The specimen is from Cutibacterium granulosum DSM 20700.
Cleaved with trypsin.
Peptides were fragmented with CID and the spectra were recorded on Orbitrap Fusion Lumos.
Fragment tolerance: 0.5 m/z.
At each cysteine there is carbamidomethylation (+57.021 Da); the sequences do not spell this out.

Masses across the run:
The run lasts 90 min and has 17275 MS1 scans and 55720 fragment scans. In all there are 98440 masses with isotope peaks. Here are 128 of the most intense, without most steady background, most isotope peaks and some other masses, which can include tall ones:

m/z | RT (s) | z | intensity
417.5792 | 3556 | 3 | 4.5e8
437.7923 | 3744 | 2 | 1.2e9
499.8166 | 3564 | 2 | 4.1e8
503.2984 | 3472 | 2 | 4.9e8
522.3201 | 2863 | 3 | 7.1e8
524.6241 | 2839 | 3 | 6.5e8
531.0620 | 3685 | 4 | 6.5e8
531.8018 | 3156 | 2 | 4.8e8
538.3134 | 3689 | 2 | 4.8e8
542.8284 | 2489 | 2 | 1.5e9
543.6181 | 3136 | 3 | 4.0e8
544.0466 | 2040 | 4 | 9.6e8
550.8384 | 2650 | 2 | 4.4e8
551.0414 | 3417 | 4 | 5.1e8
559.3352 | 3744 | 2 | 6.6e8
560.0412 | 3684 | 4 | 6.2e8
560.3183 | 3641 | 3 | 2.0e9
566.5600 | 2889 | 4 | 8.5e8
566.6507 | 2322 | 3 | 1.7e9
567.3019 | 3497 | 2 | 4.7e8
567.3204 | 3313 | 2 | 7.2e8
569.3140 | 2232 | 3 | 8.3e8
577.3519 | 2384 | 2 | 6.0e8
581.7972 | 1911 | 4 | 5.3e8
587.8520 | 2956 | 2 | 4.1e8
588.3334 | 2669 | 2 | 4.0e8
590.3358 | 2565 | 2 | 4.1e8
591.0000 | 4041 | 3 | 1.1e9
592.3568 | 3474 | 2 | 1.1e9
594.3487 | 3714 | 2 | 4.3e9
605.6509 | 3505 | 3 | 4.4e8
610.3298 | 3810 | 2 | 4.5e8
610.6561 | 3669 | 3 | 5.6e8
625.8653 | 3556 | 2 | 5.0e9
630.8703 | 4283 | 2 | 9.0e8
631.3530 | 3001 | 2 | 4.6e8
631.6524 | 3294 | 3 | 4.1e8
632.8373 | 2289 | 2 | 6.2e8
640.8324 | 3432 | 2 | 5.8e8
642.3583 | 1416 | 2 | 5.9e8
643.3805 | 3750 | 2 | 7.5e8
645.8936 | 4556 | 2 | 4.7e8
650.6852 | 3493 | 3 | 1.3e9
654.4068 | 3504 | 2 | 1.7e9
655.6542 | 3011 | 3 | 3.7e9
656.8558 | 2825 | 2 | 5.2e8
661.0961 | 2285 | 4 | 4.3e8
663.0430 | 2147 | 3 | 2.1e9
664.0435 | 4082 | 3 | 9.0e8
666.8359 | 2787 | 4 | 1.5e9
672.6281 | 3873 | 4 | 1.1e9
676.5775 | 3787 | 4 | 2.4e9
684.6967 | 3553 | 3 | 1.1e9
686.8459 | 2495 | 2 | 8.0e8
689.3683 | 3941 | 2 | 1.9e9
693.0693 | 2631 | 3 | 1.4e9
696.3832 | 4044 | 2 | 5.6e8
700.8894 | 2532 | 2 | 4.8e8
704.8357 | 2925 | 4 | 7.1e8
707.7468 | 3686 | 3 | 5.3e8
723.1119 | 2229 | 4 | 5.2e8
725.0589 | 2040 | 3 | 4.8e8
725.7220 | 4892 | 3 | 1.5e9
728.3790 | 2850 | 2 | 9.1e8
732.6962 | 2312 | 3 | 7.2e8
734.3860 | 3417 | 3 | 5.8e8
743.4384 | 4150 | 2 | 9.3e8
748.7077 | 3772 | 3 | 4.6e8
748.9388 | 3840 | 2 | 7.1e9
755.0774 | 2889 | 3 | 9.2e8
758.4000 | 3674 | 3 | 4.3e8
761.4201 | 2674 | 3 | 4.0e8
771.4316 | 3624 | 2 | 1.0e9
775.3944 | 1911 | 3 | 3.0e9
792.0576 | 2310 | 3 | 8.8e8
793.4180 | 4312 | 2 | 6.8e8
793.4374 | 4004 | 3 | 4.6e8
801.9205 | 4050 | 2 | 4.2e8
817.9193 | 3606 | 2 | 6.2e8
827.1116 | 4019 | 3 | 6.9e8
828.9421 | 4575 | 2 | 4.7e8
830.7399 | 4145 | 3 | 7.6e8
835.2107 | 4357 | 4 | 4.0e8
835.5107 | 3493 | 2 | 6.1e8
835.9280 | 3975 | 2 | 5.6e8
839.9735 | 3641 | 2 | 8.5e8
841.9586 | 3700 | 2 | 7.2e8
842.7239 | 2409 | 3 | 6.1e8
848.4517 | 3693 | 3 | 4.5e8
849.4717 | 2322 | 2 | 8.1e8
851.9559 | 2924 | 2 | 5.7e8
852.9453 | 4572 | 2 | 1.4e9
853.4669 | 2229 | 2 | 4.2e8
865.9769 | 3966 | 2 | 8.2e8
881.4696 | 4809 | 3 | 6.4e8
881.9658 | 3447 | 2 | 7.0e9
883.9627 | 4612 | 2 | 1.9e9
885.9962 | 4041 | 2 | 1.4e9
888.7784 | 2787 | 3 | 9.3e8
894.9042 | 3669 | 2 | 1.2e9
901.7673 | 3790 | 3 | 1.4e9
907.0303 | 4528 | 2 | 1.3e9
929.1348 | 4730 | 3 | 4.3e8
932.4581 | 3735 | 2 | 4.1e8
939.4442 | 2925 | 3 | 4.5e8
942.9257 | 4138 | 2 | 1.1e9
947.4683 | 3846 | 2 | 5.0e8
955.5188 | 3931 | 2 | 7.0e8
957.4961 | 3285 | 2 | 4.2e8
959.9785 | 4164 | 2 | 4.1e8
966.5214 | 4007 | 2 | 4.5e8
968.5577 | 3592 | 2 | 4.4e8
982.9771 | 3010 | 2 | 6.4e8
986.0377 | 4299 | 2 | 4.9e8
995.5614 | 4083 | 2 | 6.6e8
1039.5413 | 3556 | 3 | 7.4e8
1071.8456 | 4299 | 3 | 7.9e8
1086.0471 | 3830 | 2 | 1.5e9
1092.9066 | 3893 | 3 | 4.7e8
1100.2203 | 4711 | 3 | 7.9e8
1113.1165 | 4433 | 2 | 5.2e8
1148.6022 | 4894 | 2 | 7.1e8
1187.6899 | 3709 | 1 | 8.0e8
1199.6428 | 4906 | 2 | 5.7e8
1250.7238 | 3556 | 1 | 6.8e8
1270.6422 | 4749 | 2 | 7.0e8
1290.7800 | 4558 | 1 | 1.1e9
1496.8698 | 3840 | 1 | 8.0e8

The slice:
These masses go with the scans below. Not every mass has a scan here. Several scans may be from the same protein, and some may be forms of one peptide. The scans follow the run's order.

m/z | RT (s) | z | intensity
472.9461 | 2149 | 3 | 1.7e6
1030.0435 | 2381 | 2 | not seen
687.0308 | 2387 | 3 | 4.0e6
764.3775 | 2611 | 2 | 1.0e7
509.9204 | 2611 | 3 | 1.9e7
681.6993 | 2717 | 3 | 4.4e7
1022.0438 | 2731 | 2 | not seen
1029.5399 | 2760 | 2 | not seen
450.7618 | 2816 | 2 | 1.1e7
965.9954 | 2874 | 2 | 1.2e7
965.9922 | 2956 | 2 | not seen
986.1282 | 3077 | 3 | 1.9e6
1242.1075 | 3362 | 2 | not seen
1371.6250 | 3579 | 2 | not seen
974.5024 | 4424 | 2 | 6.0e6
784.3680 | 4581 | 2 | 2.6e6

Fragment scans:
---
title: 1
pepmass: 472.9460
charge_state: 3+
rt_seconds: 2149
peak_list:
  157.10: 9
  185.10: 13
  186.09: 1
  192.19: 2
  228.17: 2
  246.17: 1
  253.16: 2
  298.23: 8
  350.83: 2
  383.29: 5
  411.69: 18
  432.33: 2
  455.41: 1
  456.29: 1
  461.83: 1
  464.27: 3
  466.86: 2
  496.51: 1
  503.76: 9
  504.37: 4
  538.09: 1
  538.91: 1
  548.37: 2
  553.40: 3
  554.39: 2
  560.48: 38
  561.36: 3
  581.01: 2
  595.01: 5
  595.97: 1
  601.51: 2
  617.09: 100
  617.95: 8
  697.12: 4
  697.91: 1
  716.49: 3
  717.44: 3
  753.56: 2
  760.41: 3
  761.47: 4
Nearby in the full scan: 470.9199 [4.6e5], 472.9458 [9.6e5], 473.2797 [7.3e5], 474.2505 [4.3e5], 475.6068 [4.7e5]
Proposed sequence: AIIIDKPQIYSR
Conf.: 0.90
Matched peaks: 617.09 is y10 2+ | 560.48 is y9 2+ | 411.69 is y10 3+ | 185.10 is b2 | 503.76 is y8 2+ | 157.10 is a2 or y1-H2O | 298.23 is b3 | 383.29 is a4

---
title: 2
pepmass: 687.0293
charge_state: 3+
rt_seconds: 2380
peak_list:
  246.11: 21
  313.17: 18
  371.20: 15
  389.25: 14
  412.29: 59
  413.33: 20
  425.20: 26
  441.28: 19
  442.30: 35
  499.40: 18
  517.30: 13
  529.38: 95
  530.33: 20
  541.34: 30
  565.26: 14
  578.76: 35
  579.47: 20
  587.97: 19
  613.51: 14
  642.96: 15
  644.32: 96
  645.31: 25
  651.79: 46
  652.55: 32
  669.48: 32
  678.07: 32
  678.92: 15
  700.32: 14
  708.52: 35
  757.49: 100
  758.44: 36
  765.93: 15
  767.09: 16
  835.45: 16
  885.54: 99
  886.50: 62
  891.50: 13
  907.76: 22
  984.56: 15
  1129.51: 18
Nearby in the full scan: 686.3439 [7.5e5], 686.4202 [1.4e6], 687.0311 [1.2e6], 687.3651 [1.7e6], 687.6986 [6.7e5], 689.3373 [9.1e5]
Proposed sequence: KIAVSSTM(+15.99)GPSVQIDPADVK
Conf.: 0.99
Matched peaks: 757.49 is y7 | 885.54 is y8 | 644.32 is y6 | 529.38 is y5 | 886.50 is y8 isotope | 412.29 is b4 | 651.79 is b13 2+ | 758.44 is y7 isotope | 708.52 is b14 2+ | 669.48 is b7-H2O | 645.31 is y6 isotope | 907.76 is b18 2+ | 246.11 is y2 | 413.33 is b4 isotope | 530.33 is y5 isotope | 587.97 is b12 2+ | 313.17 is b3 | 499.40 is b5 | 642.96 is b13-H2O 2+ | 984.56 is y9 | 765.93 is b15 2+ | 613.51 is y12 2+ | 891.50 is b9

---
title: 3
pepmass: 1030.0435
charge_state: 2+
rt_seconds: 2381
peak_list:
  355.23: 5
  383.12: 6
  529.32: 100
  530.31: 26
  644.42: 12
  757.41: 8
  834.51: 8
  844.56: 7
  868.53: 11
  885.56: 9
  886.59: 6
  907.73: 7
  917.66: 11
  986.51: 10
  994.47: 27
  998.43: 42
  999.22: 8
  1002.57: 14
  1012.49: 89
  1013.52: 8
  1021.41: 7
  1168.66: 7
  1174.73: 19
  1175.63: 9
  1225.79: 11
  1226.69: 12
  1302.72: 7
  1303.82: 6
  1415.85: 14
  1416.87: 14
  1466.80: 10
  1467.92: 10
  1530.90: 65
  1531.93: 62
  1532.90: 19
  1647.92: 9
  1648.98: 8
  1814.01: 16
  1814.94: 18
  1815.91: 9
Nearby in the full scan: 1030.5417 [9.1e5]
Same neutral mass as scan 2, at another charge and at about the same time. The peaks in common include scan 2's b18 2+, y5, y6, y7 and y8.
Proposed sequence: KIAVSSTM(+15.99)GPSVQIDPADVK
Conf.: 0.90
Matched peaks: 529.32 is y5 | 1530.90 is b15 | 1531.93 is b15 isotope | 530.31 is y5 isotope | 1174.73 is b12 | 1814.94 is b18 isotope | 1814.01 is b18 | 1415.85 is b14 | 1416.87 is b14 isotope | 644.42 is y6 | 868.53 is y8-NH3 | 1225.79 is y12 | 1175.63 is b12 isotope | 885.56 is y8 | 1647.92 is y16 | 1648.98 is y16 isotope | 834.51 is b8 | 757.41 is y7 | 1168.66 is y11 | 1021.41 is p-H2O 2+ | 1302.72 is b13 | 907.73 is b18 2+ | 1303.82 is b13 isotope

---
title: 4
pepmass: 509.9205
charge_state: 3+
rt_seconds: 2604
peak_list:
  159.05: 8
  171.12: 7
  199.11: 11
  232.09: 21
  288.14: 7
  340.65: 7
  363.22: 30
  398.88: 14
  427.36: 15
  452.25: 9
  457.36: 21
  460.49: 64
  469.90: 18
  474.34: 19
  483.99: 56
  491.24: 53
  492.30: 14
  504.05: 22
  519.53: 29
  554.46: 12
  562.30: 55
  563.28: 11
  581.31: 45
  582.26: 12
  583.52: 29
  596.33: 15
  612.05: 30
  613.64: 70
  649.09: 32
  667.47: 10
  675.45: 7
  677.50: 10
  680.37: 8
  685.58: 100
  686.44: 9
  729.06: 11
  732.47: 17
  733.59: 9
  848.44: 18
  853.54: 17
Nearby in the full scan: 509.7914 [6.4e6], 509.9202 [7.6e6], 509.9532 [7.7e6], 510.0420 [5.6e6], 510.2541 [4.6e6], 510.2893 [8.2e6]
Proposed sequence: ASFDADKLVENYR
Conf.: 0.99
Matched peaks: 685.58 is y11 2+ | 581.31 is y4 | 612.05 is y10 2+ | 504.05 is p-H2O 3+ | 457.36 is y11 3+ | 474.34 is b9 2+ or b5-H2O | 848.44 is b8 | 582.26 is y4 isotope | 554.46 is y9 2+ | 729.06 is y12 2+ | 677.50 is b12 2+ | 452.25 is y3 | 159.05 is b2 | 680.37 is y5 | 288.14 is b3-H2O

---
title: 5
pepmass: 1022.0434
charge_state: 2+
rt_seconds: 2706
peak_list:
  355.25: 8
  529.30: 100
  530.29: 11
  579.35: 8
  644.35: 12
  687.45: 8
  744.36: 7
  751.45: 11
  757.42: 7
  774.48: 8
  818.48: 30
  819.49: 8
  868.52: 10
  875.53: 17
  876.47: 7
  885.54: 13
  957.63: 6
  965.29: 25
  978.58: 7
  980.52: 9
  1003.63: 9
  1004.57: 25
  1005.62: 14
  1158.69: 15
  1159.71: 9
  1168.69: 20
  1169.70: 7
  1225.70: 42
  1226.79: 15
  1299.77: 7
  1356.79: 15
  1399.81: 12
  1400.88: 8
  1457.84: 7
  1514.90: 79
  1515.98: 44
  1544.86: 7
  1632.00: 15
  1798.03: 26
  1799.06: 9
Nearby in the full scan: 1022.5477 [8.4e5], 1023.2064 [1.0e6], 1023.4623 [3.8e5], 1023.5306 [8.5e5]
Compared with scan 2, the neutral mass is about 15.99 Da lighter. Shared peaks include that scan's y5, y6, y7 and y8. Shifted by that mass: that scan's b9 to 875.53.
Proposed sequence: KIAVSSTMGPSVQIDPADVK
Conf.: 0.99
Matched peaks: 529.30 is y5 | 1514.90 is b15 | 1515.98 is b15 isotope | 1225.70 is y12 | 818.48 is b8 | 1798.03 is b18 | 1168.69 is y11 | 875.53 is b9 | 1356.79 is y13 | 1226.79 is y12 isotope | 1158.69 is b12 | 1632.00 is y16 | 885.54 is y8 | 644.35 is y6 | 1399.81 is b14 | 530.29 is y5 isotope | 868.52 is y8-NH3 | 1799.06 is b18 isotope | 1159.71 is b12 isotope | 1400.88 is b14 isotope | 819.49 is b8 isotope | 687.45 is b7 | 1169.70 is y11 isotope | 1457.84 is y14 | 876.47 is b9 isotope | 757.42 is y7 | 1544.86 is y15

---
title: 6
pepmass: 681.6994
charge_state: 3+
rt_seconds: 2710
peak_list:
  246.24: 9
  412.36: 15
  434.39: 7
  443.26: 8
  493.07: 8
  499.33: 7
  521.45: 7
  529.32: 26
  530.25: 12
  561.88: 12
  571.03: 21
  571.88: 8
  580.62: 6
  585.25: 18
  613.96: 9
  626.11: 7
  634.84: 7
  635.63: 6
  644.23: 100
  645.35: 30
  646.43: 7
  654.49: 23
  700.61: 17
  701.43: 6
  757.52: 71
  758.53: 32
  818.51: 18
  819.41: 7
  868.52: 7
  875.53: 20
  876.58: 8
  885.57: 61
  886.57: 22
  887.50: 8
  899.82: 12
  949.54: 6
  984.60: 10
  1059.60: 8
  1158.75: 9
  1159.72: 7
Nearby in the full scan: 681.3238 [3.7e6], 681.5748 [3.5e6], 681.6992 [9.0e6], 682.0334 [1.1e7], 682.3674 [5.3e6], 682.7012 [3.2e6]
Same neutral mass as scan 5, at another charge and at about the same time. Shared peaks include scan 5's b8, b9, b12, y5, y7 and y8.
Proposed sequence: KIAVSSTMGPSVQIDPADVK
Conf.: 0.99
Matched peaks: 644.23 is y6 or b13 2+ | 757.52 is y7 | 885.57 is y8 | 758.53 is y7 isotope | 529.32 is y5 | 886.57 is y8 isotope | 571.03 is b12-H2O 2+ | 875.53 is b9 | 585.25 is y11 2+ | 818.51 is b8 | 700.61 is b14 2+ | 412.36 is b4 | 899.82 is b18 2+ | 984.60 is y9 | 1158.75 is b12 | 246.24 is y2 | 1059.60 is b11 | 493.07 is y9 2+ | 876.58 is b9 isotope | 443.26 is y8 2+ | 868.52 is y8-NH3 | 521.45 is b11-H2O 2+ | 819.41 is b8 isotope | 634.84 is b13-H2O 2+ | 499.33 is b5 | 1159.72 is b12 isotope

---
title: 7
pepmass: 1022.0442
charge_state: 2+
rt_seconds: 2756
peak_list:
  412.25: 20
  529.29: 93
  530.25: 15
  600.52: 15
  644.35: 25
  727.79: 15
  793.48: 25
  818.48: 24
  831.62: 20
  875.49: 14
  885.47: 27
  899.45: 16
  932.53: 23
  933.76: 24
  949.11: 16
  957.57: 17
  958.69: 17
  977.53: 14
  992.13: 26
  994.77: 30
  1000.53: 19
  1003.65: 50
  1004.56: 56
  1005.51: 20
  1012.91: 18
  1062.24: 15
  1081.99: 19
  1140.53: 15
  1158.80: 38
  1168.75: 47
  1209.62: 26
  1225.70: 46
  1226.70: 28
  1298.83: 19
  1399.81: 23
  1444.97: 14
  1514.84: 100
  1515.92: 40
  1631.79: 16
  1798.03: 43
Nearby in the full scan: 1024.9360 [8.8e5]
The same precursor as scan 5. Shared peaks include that scan's b15, b18, y5, y6, y8, y11, y12 and y16.
Proposed sequence: KIAVSSTMGPSVQIDPADVK
Conf.: 0.99
Matched peaks: 1514.84 is b15 | 529.29 is y5 | 1168.75 is y11 | 1225.70 is y12 | 1798.03 is b18 | 1515.92 is b15 isotope | 1158.80 is b12 | 1226.70 is y12 isotope | 885.47 is y8 | 644.35 is y6 | 818.48 is b8 | 1399.81 is b14 | 412.25 is b4 | 1012.91 is p-H2O 2+ | 949.11 is b19 2+ or y19-H2O 2+ | 899.45 is b18 2+ | 1631.79 is y16 | 530.25 is y5 isotope | 875.49 is b9

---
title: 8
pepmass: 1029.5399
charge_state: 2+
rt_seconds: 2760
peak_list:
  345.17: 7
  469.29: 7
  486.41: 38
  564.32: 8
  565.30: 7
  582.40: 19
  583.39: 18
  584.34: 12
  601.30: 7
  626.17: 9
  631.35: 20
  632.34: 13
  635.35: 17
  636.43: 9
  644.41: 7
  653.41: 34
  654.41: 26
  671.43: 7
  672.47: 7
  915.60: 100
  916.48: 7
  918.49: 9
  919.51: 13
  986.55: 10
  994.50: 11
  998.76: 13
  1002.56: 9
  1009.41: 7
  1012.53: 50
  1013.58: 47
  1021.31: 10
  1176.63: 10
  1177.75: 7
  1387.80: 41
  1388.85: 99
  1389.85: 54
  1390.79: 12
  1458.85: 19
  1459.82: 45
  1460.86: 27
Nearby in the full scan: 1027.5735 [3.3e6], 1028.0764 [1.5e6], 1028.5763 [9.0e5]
Proposed sequence: LAGTGTVAPDGTVSSIGGIQEK
Conf.: 0.60
Matched peaks: 1387.80 is y14 | 653.41 is b8-H2O | 631.35 is y6 | 582.40 is b7-H2O | 1458.85 is y15 | 918.49 is y9 | 671.43 is b8

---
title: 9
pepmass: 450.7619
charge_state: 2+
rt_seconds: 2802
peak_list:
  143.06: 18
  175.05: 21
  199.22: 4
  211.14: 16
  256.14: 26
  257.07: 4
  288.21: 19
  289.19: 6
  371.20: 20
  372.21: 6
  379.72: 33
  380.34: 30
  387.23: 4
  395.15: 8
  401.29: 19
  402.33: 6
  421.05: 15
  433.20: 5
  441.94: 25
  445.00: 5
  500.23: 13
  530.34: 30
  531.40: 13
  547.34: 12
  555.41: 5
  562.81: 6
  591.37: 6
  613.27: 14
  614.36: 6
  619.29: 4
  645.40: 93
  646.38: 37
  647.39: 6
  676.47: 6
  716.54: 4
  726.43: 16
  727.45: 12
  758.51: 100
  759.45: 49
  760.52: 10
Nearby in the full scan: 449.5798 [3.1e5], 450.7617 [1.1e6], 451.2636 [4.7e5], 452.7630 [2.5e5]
Proposed sequence: AALDEILR
Conf.: 0.99
Matched peaks: 758.51 is y6 | 645.40 is y5 | 759.45 is y6 isotope | 646.38 is y5 isotope | 379.72 is y6 2+ | 530.34 is y4 | 256.14 is b3 | 441.94 is p-H2O 2+ | 175.05 is y1 | 371.20 is b4 | 401.29 is y3 | 288.21 is y2 | 143.06 is b2 | 726.43 is b7 | 613.27 is b6 | 500.23 is b5 | 531.40 is y4 isotope | 614.36 is b6 isotope | 372.21 is b4 isotope | 402.33 is y3 isotope

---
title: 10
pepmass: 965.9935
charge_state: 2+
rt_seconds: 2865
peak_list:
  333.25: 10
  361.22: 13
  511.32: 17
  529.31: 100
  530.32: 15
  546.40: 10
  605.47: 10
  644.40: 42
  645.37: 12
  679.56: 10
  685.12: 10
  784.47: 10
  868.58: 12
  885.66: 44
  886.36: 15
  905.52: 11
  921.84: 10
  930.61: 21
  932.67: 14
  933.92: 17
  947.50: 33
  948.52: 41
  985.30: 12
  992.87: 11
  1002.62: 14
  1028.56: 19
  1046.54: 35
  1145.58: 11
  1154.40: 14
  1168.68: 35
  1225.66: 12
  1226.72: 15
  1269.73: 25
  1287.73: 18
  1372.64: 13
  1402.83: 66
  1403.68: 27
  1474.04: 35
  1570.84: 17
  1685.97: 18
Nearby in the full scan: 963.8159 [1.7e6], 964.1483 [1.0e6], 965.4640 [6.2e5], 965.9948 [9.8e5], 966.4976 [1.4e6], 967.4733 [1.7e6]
Against scan 2, the neutral mass is about 128.09 Da lighter. Shared peaks include scan 2's y5, y6 and y8.
Proposed sequence: IAVSSTM(+15.99)GPSVQIDPADVK
Conf.: 0.99
Matched peaks: 529.31 is y5 | 1402.83 is b14 | 885.66 is y8 | 644.40 is y6 | 1046.54 is b11 | 1168.68 is y11 | 947.50 is b10 | 1403.68 is b14 isotope | 1269.73 is b13-H2O | 1028.56 is b11-H2O | 1287.73 is b13 | 1685.97 is b17 | 1570.84 is b16 | 511.32 is y5-H2O | 530.32 is y5 isotope | 1372.64 is y13 | 361.22 is y3 | 1225.66 is y12 | 868.58 is y8-NH3 | 645.37 is y6 isotope

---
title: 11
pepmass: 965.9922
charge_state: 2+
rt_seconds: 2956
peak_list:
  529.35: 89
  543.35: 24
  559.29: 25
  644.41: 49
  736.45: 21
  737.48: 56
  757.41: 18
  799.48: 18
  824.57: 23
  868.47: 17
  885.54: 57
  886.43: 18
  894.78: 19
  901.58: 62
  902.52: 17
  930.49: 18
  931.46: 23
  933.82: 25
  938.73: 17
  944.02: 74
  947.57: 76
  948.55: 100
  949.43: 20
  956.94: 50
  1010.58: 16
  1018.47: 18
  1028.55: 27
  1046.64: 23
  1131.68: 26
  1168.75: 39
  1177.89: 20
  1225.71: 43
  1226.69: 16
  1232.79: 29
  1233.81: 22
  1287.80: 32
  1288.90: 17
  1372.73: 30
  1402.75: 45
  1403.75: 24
Same precursor as scan 10, but 2 min later. Shared peaks include that scan's b13, b14, y5, y6, y8, y11, y12 and y13.
Proposed sequence: IAVSSTM(+15.99)GPSVQIDPADVK
Conf.: 0.99
Matched peaks: 529.35 is y5 | 947.57 is b10 | 885.54 is y8 | 737.48 is y14 2+ | 956.94 is p-H2O 2+ | 644.41 is y6 | 1402.75 is b14 | 1225.71 is y12 | 1168.75 is y11 | 1287.80 is b13 | 1372.73 is y13 | 1028.55 is b11-H2O | 559.29 is b6 | 1403.75 is b14 isotope | 824.57 is y16 2+ | 1046.64 is b11 | 886.43 is y8 isotope | 757.41 is y7 | 868.47 is y8-NH3 | 1288.90 is b13 isotope | 1226.69 is y12 isotope

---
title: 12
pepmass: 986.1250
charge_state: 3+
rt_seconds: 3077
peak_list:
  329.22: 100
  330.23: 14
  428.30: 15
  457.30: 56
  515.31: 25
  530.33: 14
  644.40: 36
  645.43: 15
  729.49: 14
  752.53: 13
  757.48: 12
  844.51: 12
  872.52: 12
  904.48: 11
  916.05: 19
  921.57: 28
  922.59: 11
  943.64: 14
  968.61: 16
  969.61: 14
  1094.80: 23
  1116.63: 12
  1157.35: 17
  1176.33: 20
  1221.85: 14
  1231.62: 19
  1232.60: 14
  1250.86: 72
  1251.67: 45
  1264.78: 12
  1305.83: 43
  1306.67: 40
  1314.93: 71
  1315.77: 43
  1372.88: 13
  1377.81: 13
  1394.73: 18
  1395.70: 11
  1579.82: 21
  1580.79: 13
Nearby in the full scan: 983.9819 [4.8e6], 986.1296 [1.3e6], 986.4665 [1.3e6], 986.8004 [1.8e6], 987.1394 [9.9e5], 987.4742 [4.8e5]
Proposed sequence: SKGAIPCTYTANIGQYDEDDIESVPGR
Conf.: 0.99
Matched peaks: 329.22 is y3 | 1250.86 is y22 2+ | 1314.93 is b24 2+ | 457.30 is b5 | 1305.83 is b24-H2O 2+ | 644.40 is y6 | 515.31 is y5 | 1579.82 is y14 | 1231.62 is y11 | 1394.73 is y12 | 1157.35 is b21 2+ | 645.43 is y6 isotope | 428.30 is y4 | 1221.85 is b22 2+ | 1232.60 is y11 isotope | 1580.79 is y14 isotope | 1377.81 is b13 | 757.48 is y7 | 1264.78 is b12 | 1116.63 is y10 | 872.52 is y8 | 1395.70 is y12 isotope

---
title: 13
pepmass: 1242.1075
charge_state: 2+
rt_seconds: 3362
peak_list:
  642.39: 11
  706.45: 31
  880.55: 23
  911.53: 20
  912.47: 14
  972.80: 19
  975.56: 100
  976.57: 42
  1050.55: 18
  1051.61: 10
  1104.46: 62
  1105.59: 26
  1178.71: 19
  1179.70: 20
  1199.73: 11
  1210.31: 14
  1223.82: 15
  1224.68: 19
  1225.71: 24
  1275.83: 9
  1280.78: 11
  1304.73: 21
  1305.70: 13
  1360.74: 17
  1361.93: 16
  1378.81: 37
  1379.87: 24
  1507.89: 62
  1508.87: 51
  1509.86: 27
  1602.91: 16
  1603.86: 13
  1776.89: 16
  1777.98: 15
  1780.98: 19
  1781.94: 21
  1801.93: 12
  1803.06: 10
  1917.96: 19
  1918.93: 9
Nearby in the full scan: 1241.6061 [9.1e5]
Proposed sequence: not identified

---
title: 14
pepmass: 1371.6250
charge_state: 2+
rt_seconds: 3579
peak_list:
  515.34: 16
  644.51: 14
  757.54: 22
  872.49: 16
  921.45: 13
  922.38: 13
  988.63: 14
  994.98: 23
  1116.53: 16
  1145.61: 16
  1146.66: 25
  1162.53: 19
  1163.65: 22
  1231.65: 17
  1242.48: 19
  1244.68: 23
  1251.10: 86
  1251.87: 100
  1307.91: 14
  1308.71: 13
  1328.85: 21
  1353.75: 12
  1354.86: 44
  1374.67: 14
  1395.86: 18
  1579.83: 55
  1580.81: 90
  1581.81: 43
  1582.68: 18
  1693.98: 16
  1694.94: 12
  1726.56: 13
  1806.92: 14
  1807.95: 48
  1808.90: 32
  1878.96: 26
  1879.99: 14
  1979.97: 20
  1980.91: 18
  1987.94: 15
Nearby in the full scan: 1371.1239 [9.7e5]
Proposed sequence: GAIPCTYTAN(+0.98)IGQYDEDDIESVPGR
Conf.: 0.50
Next best: GAIPCTYTANIGQ(+0.98)YDEDDIESVPGR 0.40
Matched peaks (best match): 1251.10 is y22 2+ | 1579.83 is y14 | 1807.95 is y16 | 1808.90 is y16 isotope | 1878.96 is y17 | 1146.66 is b11-NH3 | 757.54 is y7 | 1163.65 is b11 | 1979.97 is y18 | 1980.91 is y18 isotope | 1231.65 is y11 | 1116.53 is y10 | 515.34 is y5 | 872.49 is y8 | 1145.61 is b11-H2O | 644.51 is y6 | 1879.99 is y17 isotope | 1307.91 is y23 2+

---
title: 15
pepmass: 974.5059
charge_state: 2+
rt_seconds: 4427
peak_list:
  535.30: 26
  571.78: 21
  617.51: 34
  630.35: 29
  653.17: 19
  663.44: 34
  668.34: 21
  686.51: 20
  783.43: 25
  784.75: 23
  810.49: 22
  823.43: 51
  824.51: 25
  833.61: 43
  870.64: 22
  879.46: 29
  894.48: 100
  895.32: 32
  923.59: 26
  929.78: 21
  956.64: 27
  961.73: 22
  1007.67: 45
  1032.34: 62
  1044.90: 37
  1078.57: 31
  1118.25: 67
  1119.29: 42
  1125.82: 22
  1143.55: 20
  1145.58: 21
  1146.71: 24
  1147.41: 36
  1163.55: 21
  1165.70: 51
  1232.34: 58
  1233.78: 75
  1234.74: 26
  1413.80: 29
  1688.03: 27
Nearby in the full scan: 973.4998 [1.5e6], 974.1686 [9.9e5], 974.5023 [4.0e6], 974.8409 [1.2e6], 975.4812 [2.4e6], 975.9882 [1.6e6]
Proposed sequence: AALVEEGLSALACGAFNVR
Conf.: 0.90
Matched peaks: 894.48 is y8 | 823.43 is y7 | 1165.70 is y11 | 1007.67 is y9 | 663.44 is y6 | 895.32 is y8 isotope | 1078.57 is y10 | 1413.80 is b15 | 923.59 is b10-H2O | 535.30 is y4 | 783.43 is b8 | 824.51 is y7 isotope | 870.64 is b9 | 668.34 is y13 2+

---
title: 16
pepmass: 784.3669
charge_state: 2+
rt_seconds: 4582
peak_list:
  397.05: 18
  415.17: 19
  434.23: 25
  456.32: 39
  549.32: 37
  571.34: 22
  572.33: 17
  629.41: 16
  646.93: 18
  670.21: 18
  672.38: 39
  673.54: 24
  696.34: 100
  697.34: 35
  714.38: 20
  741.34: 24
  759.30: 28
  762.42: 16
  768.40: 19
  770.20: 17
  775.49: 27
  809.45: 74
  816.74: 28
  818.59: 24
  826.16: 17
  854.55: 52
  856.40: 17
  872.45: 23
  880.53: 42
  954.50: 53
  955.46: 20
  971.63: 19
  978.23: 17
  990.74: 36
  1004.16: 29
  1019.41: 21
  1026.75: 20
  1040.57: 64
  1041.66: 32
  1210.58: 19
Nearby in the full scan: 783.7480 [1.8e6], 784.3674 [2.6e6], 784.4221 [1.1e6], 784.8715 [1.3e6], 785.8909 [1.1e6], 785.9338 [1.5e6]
Proposed sequence: ELDGLCALFDMAGR
Conf.: 0.99
Matched peaks: 696.34 is y6 | 809.45 is y7 | 1040.57 is y9 | 880.53 is y8 | 549.32 is y5 | 697.34 is y6 isotope | 1041.66 is y9 isotope | 759.30 is b7 | 775.49 is p-H2O 2+ | 434.23 is y4 | 741.34 is b7-H2O | 872.45 is b8 | 1019.41 is b9 | 1210.58 is y11 | 415.17 is b4

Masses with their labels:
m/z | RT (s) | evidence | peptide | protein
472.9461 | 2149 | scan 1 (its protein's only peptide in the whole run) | AIIIDKPQIYSR | DUF3800 domain-containing protein (U1F955) (rests on one peptide)
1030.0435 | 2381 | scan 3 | KIAVSSTM(+15.99)GPSVQIDPADVK | rplA
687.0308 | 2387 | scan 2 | KIAVSSTM(+15.99)GPSVQIDPADVK | rplA
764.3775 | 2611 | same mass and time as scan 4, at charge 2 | ASFDADKLVENYR | rplA
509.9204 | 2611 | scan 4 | ASFDADKLVENYR | rplA
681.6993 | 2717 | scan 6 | KIAVSSTMGPSVQIDPADVK | rplA
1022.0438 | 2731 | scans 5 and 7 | KIAVSSTMGPSVQIDPADVK | rplA
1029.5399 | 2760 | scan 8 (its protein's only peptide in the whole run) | LAGTGTVAPDGTVSSIGGIQEK (uncertain) | Lon protease (S16) C-terminal proteolytic domain-containing protein (U1FE38), if the peptide is right (rests on one peptide)
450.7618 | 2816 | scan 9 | AALDEILR | rplA
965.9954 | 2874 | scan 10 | IAVSSTM(+15.99)GPSVQIDPADVK | rplA
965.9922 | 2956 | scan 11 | IAVSSTM(+15.99)GPSVQIDPADVK | rplA
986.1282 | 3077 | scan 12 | SKGAIPCTYTANIGQYDEDDIESVPGR | argG
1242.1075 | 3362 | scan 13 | unknown | -
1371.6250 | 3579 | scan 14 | GAIPCTYTAN(+0.98)IGQYDEDDIESVPGR (uncertain) | argG
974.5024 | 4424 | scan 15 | AALVEEGLSALACGAFNVR | argG
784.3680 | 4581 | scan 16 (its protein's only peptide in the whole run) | ELDGLCALFDMAGR | DNA 3'-5' helicase (U1GM82) (rests on one peptide)

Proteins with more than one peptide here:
- Scans 2, 3, 4, 5, 6, 7, 9, 10 and 11: 4 peptides of Large ribosomal subunit protein uL1 (rplA, U1GDZ8). These scans cover residues 177-197 and 210-229 of its 232 residues.
- Scans 12, 14 and 15: 3 peptides of Argininosuccinate synthase (argG, A0A9X5LSI5). These scans cover residues 33-59 and 75-93 of its 471 residues.